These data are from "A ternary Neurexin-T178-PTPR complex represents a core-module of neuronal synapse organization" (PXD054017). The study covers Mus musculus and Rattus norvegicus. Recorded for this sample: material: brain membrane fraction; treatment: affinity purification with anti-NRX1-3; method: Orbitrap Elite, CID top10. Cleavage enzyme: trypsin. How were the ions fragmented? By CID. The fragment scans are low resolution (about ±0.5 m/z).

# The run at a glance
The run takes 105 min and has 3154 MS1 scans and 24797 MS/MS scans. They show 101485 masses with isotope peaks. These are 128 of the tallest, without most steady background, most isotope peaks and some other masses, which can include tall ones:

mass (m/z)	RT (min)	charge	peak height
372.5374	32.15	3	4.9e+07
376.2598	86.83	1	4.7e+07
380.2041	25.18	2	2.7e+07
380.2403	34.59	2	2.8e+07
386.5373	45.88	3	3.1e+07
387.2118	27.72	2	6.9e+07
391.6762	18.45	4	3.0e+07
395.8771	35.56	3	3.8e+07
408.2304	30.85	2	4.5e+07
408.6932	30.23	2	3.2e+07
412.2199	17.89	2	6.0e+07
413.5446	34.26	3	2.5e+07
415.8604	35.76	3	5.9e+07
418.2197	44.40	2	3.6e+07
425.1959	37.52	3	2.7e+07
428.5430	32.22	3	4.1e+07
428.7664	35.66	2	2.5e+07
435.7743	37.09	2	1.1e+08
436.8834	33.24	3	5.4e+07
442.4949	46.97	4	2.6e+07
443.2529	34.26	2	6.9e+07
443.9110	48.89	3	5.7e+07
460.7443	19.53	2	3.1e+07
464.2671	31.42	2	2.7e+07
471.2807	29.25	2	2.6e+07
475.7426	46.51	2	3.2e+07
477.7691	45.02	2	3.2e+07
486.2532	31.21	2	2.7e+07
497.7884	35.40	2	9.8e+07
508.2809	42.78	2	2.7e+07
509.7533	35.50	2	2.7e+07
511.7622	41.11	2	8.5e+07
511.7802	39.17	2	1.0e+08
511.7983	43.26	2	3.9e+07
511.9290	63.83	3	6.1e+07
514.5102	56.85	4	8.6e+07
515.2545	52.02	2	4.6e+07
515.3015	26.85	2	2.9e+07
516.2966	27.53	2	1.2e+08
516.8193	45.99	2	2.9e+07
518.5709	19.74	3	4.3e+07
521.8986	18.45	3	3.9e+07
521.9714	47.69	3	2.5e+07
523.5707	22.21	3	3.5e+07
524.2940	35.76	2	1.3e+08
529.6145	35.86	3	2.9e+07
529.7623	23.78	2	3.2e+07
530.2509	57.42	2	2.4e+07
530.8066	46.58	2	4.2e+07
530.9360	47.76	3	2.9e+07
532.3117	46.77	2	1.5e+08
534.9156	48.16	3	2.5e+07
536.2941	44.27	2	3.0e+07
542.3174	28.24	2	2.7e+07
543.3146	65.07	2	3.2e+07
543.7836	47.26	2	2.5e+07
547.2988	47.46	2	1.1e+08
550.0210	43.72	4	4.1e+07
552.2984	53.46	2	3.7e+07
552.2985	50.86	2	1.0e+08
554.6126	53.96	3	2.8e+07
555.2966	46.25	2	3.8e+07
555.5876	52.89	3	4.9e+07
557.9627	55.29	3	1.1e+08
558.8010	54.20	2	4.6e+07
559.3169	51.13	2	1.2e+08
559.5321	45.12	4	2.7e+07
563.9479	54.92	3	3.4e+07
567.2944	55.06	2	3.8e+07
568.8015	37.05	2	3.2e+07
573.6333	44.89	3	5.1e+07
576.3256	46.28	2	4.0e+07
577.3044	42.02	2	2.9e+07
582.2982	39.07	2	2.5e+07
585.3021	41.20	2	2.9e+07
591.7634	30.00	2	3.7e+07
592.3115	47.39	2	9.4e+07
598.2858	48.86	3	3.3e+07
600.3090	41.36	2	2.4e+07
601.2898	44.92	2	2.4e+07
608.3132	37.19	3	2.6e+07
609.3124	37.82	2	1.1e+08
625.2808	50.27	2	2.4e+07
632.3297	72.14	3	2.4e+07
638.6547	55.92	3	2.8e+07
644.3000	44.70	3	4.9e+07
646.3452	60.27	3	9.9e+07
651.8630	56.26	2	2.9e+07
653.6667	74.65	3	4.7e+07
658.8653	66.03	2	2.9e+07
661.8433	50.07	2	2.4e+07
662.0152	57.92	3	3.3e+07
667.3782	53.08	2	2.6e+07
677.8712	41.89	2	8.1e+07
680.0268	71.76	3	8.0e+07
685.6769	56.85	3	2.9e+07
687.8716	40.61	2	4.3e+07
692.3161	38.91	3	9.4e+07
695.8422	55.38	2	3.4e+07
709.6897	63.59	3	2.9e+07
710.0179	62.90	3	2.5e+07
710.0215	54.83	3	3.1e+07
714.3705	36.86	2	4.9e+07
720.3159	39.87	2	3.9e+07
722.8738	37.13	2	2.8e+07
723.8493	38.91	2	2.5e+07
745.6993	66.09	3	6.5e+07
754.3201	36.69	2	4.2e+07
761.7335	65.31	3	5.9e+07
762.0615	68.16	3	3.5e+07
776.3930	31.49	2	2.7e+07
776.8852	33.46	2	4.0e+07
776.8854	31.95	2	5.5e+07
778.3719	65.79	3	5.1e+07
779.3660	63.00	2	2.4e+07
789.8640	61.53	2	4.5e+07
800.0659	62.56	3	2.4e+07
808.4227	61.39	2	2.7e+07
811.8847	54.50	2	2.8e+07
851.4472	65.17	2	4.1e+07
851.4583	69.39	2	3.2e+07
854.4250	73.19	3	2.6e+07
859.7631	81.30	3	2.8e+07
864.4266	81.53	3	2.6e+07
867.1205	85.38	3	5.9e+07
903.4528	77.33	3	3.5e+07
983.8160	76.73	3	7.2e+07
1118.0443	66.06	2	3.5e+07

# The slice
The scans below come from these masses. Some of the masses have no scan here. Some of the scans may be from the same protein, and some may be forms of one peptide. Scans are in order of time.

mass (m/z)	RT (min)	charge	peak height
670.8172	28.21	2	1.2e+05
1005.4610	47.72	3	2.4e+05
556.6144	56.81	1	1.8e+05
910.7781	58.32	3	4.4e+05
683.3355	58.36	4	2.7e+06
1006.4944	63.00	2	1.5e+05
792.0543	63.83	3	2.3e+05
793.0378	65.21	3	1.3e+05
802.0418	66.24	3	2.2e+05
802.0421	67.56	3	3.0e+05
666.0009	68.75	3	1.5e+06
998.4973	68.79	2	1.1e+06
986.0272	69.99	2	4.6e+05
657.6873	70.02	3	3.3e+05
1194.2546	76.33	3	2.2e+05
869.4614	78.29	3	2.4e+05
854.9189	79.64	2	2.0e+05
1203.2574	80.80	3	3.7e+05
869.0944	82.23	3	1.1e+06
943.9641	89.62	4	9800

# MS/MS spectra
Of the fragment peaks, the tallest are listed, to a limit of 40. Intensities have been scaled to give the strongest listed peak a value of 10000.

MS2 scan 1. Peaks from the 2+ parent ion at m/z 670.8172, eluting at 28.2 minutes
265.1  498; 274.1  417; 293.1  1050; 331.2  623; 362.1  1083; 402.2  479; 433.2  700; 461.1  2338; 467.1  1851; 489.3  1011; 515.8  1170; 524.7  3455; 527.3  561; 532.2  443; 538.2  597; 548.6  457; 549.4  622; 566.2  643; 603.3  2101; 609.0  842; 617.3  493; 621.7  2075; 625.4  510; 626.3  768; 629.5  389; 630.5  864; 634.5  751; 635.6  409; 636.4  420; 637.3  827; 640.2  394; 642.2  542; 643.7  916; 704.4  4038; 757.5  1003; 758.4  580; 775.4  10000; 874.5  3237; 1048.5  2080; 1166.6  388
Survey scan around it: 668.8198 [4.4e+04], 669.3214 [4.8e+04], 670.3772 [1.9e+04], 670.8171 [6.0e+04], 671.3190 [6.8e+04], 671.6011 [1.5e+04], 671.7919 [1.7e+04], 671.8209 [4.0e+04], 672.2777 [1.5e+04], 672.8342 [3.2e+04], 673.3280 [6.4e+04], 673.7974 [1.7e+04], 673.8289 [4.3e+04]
Candidate: YEC[+71.0371]VATNSAGVR
Assignment confidence: 0.90
Other candidates: none
Peak labels:
265.1 → a2
274.1 → y2
293.1 → b2
331.2 → y3
402.2 → y4
467.1 → b3
489.3 → y5
515.8 → y10-H2O++
524.7 → y10++
538.2 → a4
566.2 → b4
603.3 → y6
637.3 → b5
704.4 → y7
775.4 → y8
874.5 → y9
1048.5 → y10
1166.6 → b11

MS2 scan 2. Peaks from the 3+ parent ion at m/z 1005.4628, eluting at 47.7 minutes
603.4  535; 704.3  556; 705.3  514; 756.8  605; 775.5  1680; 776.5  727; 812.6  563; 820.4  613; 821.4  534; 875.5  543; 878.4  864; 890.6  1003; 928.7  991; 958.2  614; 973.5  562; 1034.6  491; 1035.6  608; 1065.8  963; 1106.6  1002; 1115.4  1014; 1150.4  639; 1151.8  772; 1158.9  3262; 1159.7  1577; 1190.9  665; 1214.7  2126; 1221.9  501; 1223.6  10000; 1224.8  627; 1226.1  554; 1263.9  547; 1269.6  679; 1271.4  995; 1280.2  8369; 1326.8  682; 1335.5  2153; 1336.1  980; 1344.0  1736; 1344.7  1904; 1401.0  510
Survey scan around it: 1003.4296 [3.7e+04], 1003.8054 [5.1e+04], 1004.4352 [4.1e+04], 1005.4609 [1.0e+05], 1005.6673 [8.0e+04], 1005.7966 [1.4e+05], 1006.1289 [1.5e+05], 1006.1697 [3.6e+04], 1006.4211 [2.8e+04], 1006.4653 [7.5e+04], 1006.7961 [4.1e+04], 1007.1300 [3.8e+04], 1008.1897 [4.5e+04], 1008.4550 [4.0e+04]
Candidate: SGALQIESS[+27.9949]EETDQGKYEC[+57.0215]VATNSAGVR
Assignment confidence: 0.20
Other candidates: SGALQIES[+27.9949]SEETDQGKYEC[+57.0215]VATNSAGVR [0.10]
Too few site-determining ions to place the modification firmly.
Peak labels, assuming the first:
603.4 → y6
704.3 → y7
756.8 → y14++
775.5 → y8
776.5 → y8 M+1
820.4 → y15++
878.4 → y16++
928.7 → y17++
1034.6 → y10
1115.4 → y20++
1158.9 → y21++
1263.9 → b23++
1326.8 → y12
1344.0 → y24++

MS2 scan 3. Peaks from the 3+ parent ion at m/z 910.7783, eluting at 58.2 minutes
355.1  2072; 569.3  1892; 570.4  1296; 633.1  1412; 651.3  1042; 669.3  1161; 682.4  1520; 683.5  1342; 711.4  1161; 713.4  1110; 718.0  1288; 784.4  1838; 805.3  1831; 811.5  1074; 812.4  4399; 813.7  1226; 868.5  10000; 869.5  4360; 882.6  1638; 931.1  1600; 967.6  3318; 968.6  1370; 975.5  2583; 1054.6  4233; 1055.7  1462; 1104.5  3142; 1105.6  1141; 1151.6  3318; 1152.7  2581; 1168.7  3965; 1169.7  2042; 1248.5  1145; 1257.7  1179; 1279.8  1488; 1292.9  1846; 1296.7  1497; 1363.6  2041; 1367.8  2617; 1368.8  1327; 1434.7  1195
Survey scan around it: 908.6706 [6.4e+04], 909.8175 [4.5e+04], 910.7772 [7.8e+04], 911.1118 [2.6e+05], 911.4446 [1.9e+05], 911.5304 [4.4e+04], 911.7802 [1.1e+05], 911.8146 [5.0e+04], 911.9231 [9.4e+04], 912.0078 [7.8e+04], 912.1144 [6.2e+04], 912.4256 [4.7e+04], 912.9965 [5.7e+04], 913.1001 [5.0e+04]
Candidate: TPRDENVYEC[+57.0215]VAQNSVGEITIHAK
Assignment confidence: 0.99
Other candidates: none
Peak labels:
355.1 → y3 or b3
569.3 → y5
633.1 → b10++
682.4 → y6
711.4 → y19+++
713.4 → b6
718.0 → b12++
784.4 → a7
811.5 → y7
812.4 → b7
868.5 → y8
869.5 → y8 M+1
882.6 → b15++
967.6 → y9
968.6 → y9 M+1
975.5 → b8
1054.6 → y10
1055.7 → y10 M+1
1104.5 → b9
1105.6 → b9 M+1
1151.6 → y11-NH3
1152.7 → y11-NH3 M+1
1168.7 → y11
1169.7 → y11 M+1
1292.9 → b23++
1296.7 → y12
1363.6 → b11
1367.8 → y13
1368.8 → y13 M+1
1434.7 → b12

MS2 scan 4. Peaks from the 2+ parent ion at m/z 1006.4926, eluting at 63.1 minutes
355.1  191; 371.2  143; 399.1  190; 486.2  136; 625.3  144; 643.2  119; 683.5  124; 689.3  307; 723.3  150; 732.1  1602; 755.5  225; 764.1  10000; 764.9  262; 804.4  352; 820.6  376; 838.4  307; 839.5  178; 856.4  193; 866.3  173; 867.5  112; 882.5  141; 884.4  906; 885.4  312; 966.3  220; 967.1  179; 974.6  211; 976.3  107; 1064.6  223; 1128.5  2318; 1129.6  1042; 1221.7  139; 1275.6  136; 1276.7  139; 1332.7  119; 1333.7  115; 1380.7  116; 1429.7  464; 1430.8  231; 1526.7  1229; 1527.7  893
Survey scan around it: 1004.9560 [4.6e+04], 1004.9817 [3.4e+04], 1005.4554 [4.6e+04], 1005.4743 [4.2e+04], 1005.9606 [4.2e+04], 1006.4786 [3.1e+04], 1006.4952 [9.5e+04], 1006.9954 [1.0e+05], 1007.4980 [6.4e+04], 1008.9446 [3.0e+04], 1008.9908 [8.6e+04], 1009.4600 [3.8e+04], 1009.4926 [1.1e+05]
Candidate: EDQLPPGFPNIDM[+15.9949]GPQLK
Assignment confidence: 0.99
Other candidates: none
Peak labels:
355.1 → b3-H2O
486.2 → b4
689.3 → y6
764.1 → y14++
804.4 → y7
820.6 → y15++
866.3 → b8-H2O
867.5 → b8-H2O M+1
884.4 → b8
885.4 → b8 M+1
1128.5 → y10
1129.6 → y10 M+1
1429.7 → y13
1430.8 → y13 M+1
1526.7 → y14

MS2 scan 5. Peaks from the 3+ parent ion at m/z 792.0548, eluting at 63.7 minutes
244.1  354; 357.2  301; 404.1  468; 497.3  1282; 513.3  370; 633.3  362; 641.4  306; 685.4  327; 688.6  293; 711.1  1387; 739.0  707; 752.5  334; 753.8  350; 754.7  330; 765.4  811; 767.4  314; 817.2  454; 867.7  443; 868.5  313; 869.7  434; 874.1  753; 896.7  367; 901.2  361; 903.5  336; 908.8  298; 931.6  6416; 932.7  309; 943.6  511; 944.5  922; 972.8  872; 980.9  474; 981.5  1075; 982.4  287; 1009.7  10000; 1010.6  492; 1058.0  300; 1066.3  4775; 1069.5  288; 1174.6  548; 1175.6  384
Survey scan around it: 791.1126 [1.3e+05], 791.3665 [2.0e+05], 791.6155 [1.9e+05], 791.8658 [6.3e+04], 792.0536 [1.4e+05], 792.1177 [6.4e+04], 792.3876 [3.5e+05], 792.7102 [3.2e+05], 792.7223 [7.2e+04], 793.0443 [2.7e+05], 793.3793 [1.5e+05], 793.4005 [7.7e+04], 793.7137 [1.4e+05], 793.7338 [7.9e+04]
Candidate: DQIGVS[+27.9949]GGVASFVC[+57.0215]QATGDPKPR
Assignment confidence: 0.40
Other candidates: none
Peak labels:
244.1 → b2
357.2 → b3
497.3 → y4
513.3 → b5
685.4 → b7
688.6 → y12++
711.1 → y21+++
752.5 → y7-H2O
817.2 → y15++
874.1 → y17++
931.6 → y18++
972.8 → y19-NH3++
980.9 → y19++
1009.7 → y20++
1066.3 → y21++

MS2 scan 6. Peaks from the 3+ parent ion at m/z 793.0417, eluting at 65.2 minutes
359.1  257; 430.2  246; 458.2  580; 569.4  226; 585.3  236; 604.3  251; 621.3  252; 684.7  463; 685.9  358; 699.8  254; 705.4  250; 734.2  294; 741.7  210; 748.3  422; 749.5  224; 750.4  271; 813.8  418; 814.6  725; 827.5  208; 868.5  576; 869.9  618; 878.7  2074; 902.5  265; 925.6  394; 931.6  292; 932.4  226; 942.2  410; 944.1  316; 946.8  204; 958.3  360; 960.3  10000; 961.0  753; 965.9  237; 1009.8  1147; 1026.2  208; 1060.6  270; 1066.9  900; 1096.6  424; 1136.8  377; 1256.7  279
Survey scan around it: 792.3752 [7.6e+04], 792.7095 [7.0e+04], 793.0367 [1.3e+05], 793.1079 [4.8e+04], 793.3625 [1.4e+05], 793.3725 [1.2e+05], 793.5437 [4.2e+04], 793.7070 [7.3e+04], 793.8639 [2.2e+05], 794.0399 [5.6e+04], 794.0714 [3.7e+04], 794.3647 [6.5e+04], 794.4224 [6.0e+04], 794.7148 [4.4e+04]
Candidate: DENVYEC[+57.0215]VAQN[+0.9840]SVGEITIHAK
Assignment confidence: 0.60
Other candidates: DENVYEC[+57.0215]VAQ[+0.9840]NSVGEITIHAK [0.20]; DENVYEC[+57.0215]VAQNSVGEITIHAK with an M+1 precursor [0.05]
Peak labels, assuming the first:
359.1 → b3
458.2 → b4
569.4 → y5
585.3 → y11++
604.3 → b5-NH3
621.3 → b5
750.4 → b6
814.6 → y15++
868.5 → y8
878.7 → y16++
960.3 → y17++
1009.8 → y18++
1066.9 → y19++

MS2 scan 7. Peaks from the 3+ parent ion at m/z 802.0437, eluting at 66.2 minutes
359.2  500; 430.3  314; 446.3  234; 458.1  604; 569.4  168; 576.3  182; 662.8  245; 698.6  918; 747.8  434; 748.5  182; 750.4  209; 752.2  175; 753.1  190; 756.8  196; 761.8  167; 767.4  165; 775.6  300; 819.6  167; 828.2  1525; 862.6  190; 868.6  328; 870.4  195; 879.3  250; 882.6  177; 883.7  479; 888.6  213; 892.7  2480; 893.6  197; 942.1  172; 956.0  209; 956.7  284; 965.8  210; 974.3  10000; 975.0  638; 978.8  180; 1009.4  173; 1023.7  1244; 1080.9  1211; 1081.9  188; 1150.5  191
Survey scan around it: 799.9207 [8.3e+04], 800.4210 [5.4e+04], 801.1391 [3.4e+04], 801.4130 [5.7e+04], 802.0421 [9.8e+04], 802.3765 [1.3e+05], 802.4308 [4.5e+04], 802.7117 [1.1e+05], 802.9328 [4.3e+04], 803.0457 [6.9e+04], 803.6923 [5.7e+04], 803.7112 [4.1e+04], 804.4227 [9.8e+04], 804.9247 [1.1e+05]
Candidate: DENVYEC[+57.0215]VAQNS[+27.9949]VGEITIHAK
Assignment confidence: 0.35
Other candidates: none
Peak labels:
359.2 → b3
430.3 → a4
458.1 → b4
698.6 → y13++
750.4 → b6
828.2 → y15++
868.6 → y8
883.7 → y16-H2O++
892.7 → y16++
974.3 → y17++
1023.7 → y18++
1080.9 → y19++

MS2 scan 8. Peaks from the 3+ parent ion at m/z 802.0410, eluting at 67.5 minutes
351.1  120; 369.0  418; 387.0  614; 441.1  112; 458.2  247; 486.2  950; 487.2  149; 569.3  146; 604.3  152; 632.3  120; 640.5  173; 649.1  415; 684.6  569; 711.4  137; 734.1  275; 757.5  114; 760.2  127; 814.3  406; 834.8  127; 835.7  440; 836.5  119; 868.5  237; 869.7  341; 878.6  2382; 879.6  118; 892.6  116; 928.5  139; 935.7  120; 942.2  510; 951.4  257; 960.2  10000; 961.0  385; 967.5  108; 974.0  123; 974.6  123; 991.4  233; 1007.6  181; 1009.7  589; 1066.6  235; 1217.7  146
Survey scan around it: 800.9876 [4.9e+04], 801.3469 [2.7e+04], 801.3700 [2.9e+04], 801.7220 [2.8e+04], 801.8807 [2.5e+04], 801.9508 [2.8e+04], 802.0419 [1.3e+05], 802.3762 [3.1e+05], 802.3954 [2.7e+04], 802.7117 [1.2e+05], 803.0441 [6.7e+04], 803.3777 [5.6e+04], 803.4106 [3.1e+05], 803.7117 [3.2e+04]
Relative to scan 3, the neutral mass is about 326.21 Da lighter. Recurring here: scan 3's y8. Moved by the same mass: that scan's b6 to 387.0 (b3 here), b7 to 486.2 (b4 here), b8 to 649.1 (b5 here).
Candidate: [+27.9949]-DENVYEC[+57.0215]VAQNSVGEITIHAK
Assignment confidence: 0.85
Other candidates: none
Peak labels:
369.0 → b3-H2O
387.0 → b3
458.2 → a4
486.2 → b4
487.2 → b4 M+1
649.1 → b5
684.6 → y13++
734.1 → y14++
868.5 → y8
878.6 → y16++
960.2 → y17++
1009.7 → y18++
1066.6 → y19++

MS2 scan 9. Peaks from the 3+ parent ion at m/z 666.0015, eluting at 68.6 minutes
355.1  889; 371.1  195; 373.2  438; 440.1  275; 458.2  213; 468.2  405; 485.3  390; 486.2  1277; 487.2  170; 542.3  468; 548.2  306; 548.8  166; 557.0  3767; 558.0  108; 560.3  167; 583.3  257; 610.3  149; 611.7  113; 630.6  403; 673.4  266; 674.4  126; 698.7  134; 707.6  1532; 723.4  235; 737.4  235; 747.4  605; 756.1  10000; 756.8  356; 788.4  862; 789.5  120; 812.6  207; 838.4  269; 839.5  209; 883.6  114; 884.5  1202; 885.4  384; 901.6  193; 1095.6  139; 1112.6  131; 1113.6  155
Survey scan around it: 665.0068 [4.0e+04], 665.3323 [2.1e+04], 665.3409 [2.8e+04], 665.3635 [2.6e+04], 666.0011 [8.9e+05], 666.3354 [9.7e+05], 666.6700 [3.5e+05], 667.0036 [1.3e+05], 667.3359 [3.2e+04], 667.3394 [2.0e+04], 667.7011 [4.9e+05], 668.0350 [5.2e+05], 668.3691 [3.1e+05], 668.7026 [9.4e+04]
Relative to scan 4, this peptide measures about 15.99 Da lighter. Shared peaks include scan 4's b4 and b8. Shifted by that mass, divided by the ion's charge: that scan's y6 to 673.4, y7 to 788.4, y10 to 1112.6, y14++ to 756.1, y15++ to 812.6.
Candidate: EDQLPPGFPNIDMGPQLK
Assignment confidence: 0.99
Other candidates: none
Peak labels:
355.1 → b3-H2O
373.2 → b3
458.2 → a4
485.3 → y4
486.2 → b4
487.2 → b4 M+1
542.3 → y5
557.0 → y10++
583.3 → b5
630.6 → y11++
673.4 → y6
674.4 → y6 M+1
707.6 → y13++
737.4 → b7
756.1 → y14++
756.8 → b14++
788.4 → y7
789.5 → y7 M+1
812.6 → y15++
884.5 → b8
885.4 → b8 M+1
1112.6 → y10

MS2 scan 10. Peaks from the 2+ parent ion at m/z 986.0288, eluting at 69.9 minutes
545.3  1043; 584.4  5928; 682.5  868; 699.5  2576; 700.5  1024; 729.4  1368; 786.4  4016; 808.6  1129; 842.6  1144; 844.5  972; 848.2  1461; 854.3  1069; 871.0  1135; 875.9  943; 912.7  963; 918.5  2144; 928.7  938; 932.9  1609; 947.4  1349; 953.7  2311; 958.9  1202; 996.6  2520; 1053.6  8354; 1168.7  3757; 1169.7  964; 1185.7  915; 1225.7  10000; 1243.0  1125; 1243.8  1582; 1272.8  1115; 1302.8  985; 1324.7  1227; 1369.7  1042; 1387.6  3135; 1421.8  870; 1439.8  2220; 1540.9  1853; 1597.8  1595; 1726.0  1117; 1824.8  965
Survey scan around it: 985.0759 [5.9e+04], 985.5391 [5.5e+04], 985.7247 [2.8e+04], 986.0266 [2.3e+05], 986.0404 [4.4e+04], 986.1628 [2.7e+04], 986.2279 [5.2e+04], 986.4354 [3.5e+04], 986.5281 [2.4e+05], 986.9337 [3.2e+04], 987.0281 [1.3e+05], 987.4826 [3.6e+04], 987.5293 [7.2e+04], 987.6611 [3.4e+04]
Candidate: VLAFTS[+27.9949]VGDGPLSDPIQVK
Assignment confidence: 0.85
Other candidates: none
Peak labels:
584.4 → y5
682.5 → y6-NH3
699.5 → y6
700.5 → y6 M+1
786.4 → y7
844.5 → y16++
871.0 → y17-H2O++
918.5 → b9
996.6 → y9
1053.6 → y10
1168.7 → y11
1169.7 → y11 M+1
1185.7 → b12
1225.7 → y12
1272.8 → b13
1324.7 → y13
1369.7 → b14-H2O
1387.6 → b14
1421.8 → y14-H2O
1439.8 → y14
1540.9 → y15
1597.8 → b16
1726.0 → b17
1824.8 → b18

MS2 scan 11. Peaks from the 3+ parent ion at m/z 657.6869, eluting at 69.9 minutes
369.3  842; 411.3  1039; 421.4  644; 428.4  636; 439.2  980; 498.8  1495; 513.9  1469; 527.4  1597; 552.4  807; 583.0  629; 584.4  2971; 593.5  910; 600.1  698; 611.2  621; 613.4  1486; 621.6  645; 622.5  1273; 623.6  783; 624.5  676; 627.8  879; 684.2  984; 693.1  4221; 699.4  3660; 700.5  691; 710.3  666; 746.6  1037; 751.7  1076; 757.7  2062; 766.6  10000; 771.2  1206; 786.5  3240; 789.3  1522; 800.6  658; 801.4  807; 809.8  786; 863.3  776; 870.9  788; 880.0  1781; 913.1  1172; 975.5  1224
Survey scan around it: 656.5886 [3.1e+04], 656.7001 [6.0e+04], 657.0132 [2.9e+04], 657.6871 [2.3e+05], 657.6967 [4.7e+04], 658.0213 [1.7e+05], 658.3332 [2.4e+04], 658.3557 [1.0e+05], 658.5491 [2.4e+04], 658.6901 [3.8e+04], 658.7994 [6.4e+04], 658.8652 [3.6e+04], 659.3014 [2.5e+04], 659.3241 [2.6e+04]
Candidate: VLAFTS[+27.9949]VGDGPLSDPIQVK
Assignment confidence: 0.25
Other candidates: VLAFT[+27.9949]SVGDGPLSDPIQVK [0.10]
Too few site-determining ions to place the modification firmly.
Peak labels, assuming the first:
498.8 → y9++
527.4 → y10++
584.4 → y5
593.5 → b12++
613.4 → y12++
699.4 → y6
700.5 → y6 M+1
746.6 → b7
771.2 → y15++
786.5 → y7
880.0 → y17++
913.1 → b18++
975.5 → b10

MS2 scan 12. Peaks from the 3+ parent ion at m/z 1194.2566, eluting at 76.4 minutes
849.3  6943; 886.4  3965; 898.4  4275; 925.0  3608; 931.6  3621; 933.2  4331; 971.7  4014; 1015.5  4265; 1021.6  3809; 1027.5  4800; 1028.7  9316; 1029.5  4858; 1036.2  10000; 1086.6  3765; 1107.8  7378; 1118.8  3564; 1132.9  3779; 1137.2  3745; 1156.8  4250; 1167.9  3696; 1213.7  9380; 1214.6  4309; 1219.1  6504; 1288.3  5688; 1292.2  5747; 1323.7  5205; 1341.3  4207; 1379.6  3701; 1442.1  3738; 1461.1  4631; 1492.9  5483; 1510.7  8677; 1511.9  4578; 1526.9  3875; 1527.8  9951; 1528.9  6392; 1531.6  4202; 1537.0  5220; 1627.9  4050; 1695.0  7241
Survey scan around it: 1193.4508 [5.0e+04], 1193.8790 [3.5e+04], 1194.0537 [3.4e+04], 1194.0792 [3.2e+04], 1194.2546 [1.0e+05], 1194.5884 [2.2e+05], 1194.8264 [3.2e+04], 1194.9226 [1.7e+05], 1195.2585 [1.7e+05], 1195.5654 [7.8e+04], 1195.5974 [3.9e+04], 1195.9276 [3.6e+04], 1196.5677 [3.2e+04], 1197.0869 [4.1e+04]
Candidate: YSIGGLSPNSEYEIWVSAVN[+0.9840]SIGQGPPSESVVTR
Assignment confidence: 0.35
Other candidates: YSIGGLSPNSEYEIWVSAVNSIGQ[+0.9840]GPPSESVVTR [0.10]
Too few site-determining ions to place the modification firmly.
Peak labels, assuming the first:
933.2 → b17-H2O++
971.7 → y9
1028.7 → y10
1029.5 → y10 M+1
1036.2 → y20++
1156.8 → y11
1213.7 → y12
1214.6 → y12 M+1
1510.7 → b14 or b29++
1528.9 → y15
1627.9 → y16

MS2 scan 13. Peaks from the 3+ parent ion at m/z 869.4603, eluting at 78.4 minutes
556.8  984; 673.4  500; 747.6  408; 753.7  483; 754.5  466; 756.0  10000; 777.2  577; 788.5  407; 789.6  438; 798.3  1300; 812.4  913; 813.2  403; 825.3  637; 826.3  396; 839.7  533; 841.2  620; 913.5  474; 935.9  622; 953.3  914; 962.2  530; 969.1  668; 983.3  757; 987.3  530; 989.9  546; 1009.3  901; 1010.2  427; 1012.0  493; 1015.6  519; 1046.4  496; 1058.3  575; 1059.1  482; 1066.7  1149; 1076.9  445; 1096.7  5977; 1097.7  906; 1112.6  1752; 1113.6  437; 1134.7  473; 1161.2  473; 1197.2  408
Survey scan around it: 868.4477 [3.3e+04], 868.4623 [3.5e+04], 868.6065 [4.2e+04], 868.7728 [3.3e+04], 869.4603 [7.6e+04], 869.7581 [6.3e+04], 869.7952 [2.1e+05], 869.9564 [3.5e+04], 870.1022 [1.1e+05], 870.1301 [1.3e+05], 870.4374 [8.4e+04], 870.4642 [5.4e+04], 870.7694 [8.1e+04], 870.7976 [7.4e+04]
Candidate: [+27.9949]-LTVLREDQLPPGFPNIDMGPQLK
Assignment confidence: 0.25
Other candidates: LT[+27.9949]VLREDQLPPGFPNIDMGPQLK [0.10]
Too few site-determining ions to place the modification firmly.
Peak labels, assuming the first:
556.8 → y10++
673.4 → y6
756.0 → y14++
788.5 → y7
812.4 → y15++
1015.6 → y9
1096.7 → b9
1097.7 → b9 M+1
1112.6 → y10
1113.6 → y10 M+1

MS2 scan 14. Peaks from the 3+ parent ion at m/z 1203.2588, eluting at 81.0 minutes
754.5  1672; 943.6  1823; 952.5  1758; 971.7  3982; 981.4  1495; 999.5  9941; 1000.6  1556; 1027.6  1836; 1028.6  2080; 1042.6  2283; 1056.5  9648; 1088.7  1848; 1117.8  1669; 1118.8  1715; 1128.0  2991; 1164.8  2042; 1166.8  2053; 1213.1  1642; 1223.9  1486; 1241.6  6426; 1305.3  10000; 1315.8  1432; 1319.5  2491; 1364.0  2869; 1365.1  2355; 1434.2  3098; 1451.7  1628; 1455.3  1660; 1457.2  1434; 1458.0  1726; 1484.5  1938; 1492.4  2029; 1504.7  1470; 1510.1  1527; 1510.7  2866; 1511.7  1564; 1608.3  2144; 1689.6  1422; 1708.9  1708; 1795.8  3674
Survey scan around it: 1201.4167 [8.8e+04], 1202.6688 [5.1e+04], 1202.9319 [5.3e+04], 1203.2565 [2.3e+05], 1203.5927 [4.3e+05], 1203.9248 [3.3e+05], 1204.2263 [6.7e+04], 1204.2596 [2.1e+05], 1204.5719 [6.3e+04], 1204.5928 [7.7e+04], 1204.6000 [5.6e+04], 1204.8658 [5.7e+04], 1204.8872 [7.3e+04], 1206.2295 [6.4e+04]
Candidate: YSIGGLSPNSEYEIWVSAVNSIGQGPPSES[+27.9949]VVTR
Assignment confidence: 0.20
Other candidates: YSIGGLSPNSEYEIWVSAVNSIGQGPPSESVVT[+27.9949]R [0.10]; YSIGGLSPNSEYEIWVSAVNSIGQGPPS[+27.9949]ESVVTR [0.10]
Too few site-determining ions to place the modification firmly.
Peak labels, assuming the first:
999.5 → y9
1000.6 → y9 M+1
1056.5 → y10
1128.0 → b21++
1241.6 → y12
1305.3 → b25++
1510.1 → b29++
1510.7 → b14
1511.7 → b14 M+1
1608.3 → b31-H2O++
1795.8 → b16

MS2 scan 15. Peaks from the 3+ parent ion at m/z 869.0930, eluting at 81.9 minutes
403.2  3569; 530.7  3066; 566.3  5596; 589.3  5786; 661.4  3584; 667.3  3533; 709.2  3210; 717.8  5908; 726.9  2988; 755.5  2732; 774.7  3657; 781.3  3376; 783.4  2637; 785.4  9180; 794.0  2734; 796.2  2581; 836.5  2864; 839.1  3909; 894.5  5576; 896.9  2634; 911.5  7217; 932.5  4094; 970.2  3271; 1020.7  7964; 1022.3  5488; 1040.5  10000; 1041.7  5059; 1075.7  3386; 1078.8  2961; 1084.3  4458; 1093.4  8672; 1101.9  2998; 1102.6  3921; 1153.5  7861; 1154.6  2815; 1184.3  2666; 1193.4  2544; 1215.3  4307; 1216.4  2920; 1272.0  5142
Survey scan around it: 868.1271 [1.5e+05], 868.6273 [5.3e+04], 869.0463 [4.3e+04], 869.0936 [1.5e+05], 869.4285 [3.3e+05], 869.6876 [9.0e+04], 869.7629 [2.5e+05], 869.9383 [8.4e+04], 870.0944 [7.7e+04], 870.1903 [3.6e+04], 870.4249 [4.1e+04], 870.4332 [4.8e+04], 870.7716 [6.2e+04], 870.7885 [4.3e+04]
Candidate: HNVDDSLLTTVGSLLEDETYT[+27.9949]VR
Assignment confidence: 0.85
Other candidates: none
Peak labels:
403.2 → y3
566.3 → y4
667.3 → y5
726.9 → b14++
755.5 → y13++
781.3 → b7
783.4 → b15++
894.5 → b8
896.9 → b17-NH3++ or b17-H2O++
911.5 → y7
970.2 → b18++
1020.7 → b19++
1040.5 → y8
1041.7 → y8 M+1
1101.9 → b20++
1153.5 → y9
1154.6 → y9 M+1

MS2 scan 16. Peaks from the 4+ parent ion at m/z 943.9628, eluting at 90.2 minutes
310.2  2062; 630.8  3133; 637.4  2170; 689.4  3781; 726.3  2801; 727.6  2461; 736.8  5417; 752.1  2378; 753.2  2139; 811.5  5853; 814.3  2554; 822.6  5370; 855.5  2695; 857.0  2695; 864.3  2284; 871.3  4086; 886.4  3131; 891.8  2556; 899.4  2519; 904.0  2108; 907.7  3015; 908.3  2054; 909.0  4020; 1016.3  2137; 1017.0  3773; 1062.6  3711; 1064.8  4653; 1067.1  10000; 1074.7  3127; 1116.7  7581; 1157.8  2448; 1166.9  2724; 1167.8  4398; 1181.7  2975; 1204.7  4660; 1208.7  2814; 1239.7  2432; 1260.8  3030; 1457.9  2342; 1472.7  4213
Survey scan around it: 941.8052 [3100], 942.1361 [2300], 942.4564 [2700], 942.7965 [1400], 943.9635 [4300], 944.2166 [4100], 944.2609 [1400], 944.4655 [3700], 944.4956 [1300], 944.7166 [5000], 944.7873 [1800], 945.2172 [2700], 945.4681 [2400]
Candidate: APGTPVVTEN[+0.9840]TATSITVTWDSGNPDPVSYYVIEYK
Assignment confidence: 0.40
Other candidates: APGTPVVTENTATSITVTWDSGNPDPVSYYVIEYK with an M+1 precursor [0.30]; APGTPVVTENTATSITVTWDSGN[+0.9840]PDPVSYYVIEYK [0.10]
Peak labels, assuming the first:
310.2 → y2
630.8 → y10++
822.6 → y14++
871.3 → b18++
1016.3 → y17++
1064.8 → y8
1067.1 → y18++
1116.7 → y19++
1166.9 → y20++
1260.8 → y10
1472.7 → y12

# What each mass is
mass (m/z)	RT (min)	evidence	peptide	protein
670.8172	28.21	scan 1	YEC[+71.0371]VATNSAGVR	Ptprs
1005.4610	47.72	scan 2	SGALQIESS[+27.9949]EETDQGKYEC[+57.0215]VATNSAGVR (only a guess)	Ptprs, if the peptide is right
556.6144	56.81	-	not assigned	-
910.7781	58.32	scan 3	TPRDENVYEC[+57.0215]VAQNSVGEITIHAK	Ptprs
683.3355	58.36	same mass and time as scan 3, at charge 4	TPRDENVYEC[+57.0215]VAQNSVGEITIHAK	Ptprs
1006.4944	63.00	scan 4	EDQLPPGFPNIDM[+15.9949]GPQLK	Ptprs
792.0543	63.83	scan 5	DQIGVS[+27.9949]GGVASFVC[+57.0215]QATGDPKPR (only a guess)	Ptprs, if the peptide is right
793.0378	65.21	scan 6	DENVYEC[+57.0215]VAQN[+0.9840]SVGEITIHAK (modification uncertain)	Ptprs
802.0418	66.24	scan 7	DENVYEC[+57.0215]VAQNS[+27.9949]VGEITIHAK (only a guess)	Ptprs, if the peptide is right
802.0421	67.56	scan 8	[+27.9949]-DENVYEC[+57.0215]VAQNSVGEITIHAK	Ptprs
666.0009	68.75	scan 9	EDQLPPGFPNIDMGPQLK	Ptprs
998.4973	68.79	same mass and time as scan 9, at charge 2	EDQLPPGFPNIDMGPQLK	Ptprs
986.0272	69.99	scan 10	VLAFTS[+27.9949]VGDGPLSDPIQVK	Ptprs
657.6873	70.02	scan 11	VLAFTS[+27.9949]VGDGPLSDPIQVK (only a guess)	Ptprs, if the peptide is right
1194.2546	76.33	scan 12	YSIGGLSPNSEYEIWVSAVN[+0.9840]SIGQGPPSESVVTR (only a guess)	Ptprs, if the peptide is right
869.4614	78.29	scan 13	[+27.9949]-LTVLREDQLPPGFPNIDMGPQLK (only a guess)	Ptprs, if the peptide is right
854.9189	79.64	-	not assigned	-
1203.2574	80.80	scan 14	YSIGGLSPNSEYEIWVSAVNSIGQGPPSES[+27.9949]VVTR (only a guess)	Ptprs, if the peptide is right
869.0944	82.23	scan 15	HNVDDSLLTTVGSLLEDETYT[+27.9949]VR	Ptprs
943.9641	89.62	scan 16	APGTPVVTEN[+0.9840]TATSITVTWDSGNPDPVSYYVIEYK (only a guess)	Ptprs, if the peptide is right

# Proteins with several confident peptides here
- Scans 1, 3, 4, 6, 8, 9, 10 and 15: 6 peptides of Receptor-type tyrosine-protein phosphatase S (Ptprs, B0V2N1). These scans cover residues 98-121, 127-144, 205-216 and 465-506 of its 1907 residues. Scans 2, 5, 7, 11, 12, 13, 14 and 16 may belong here too.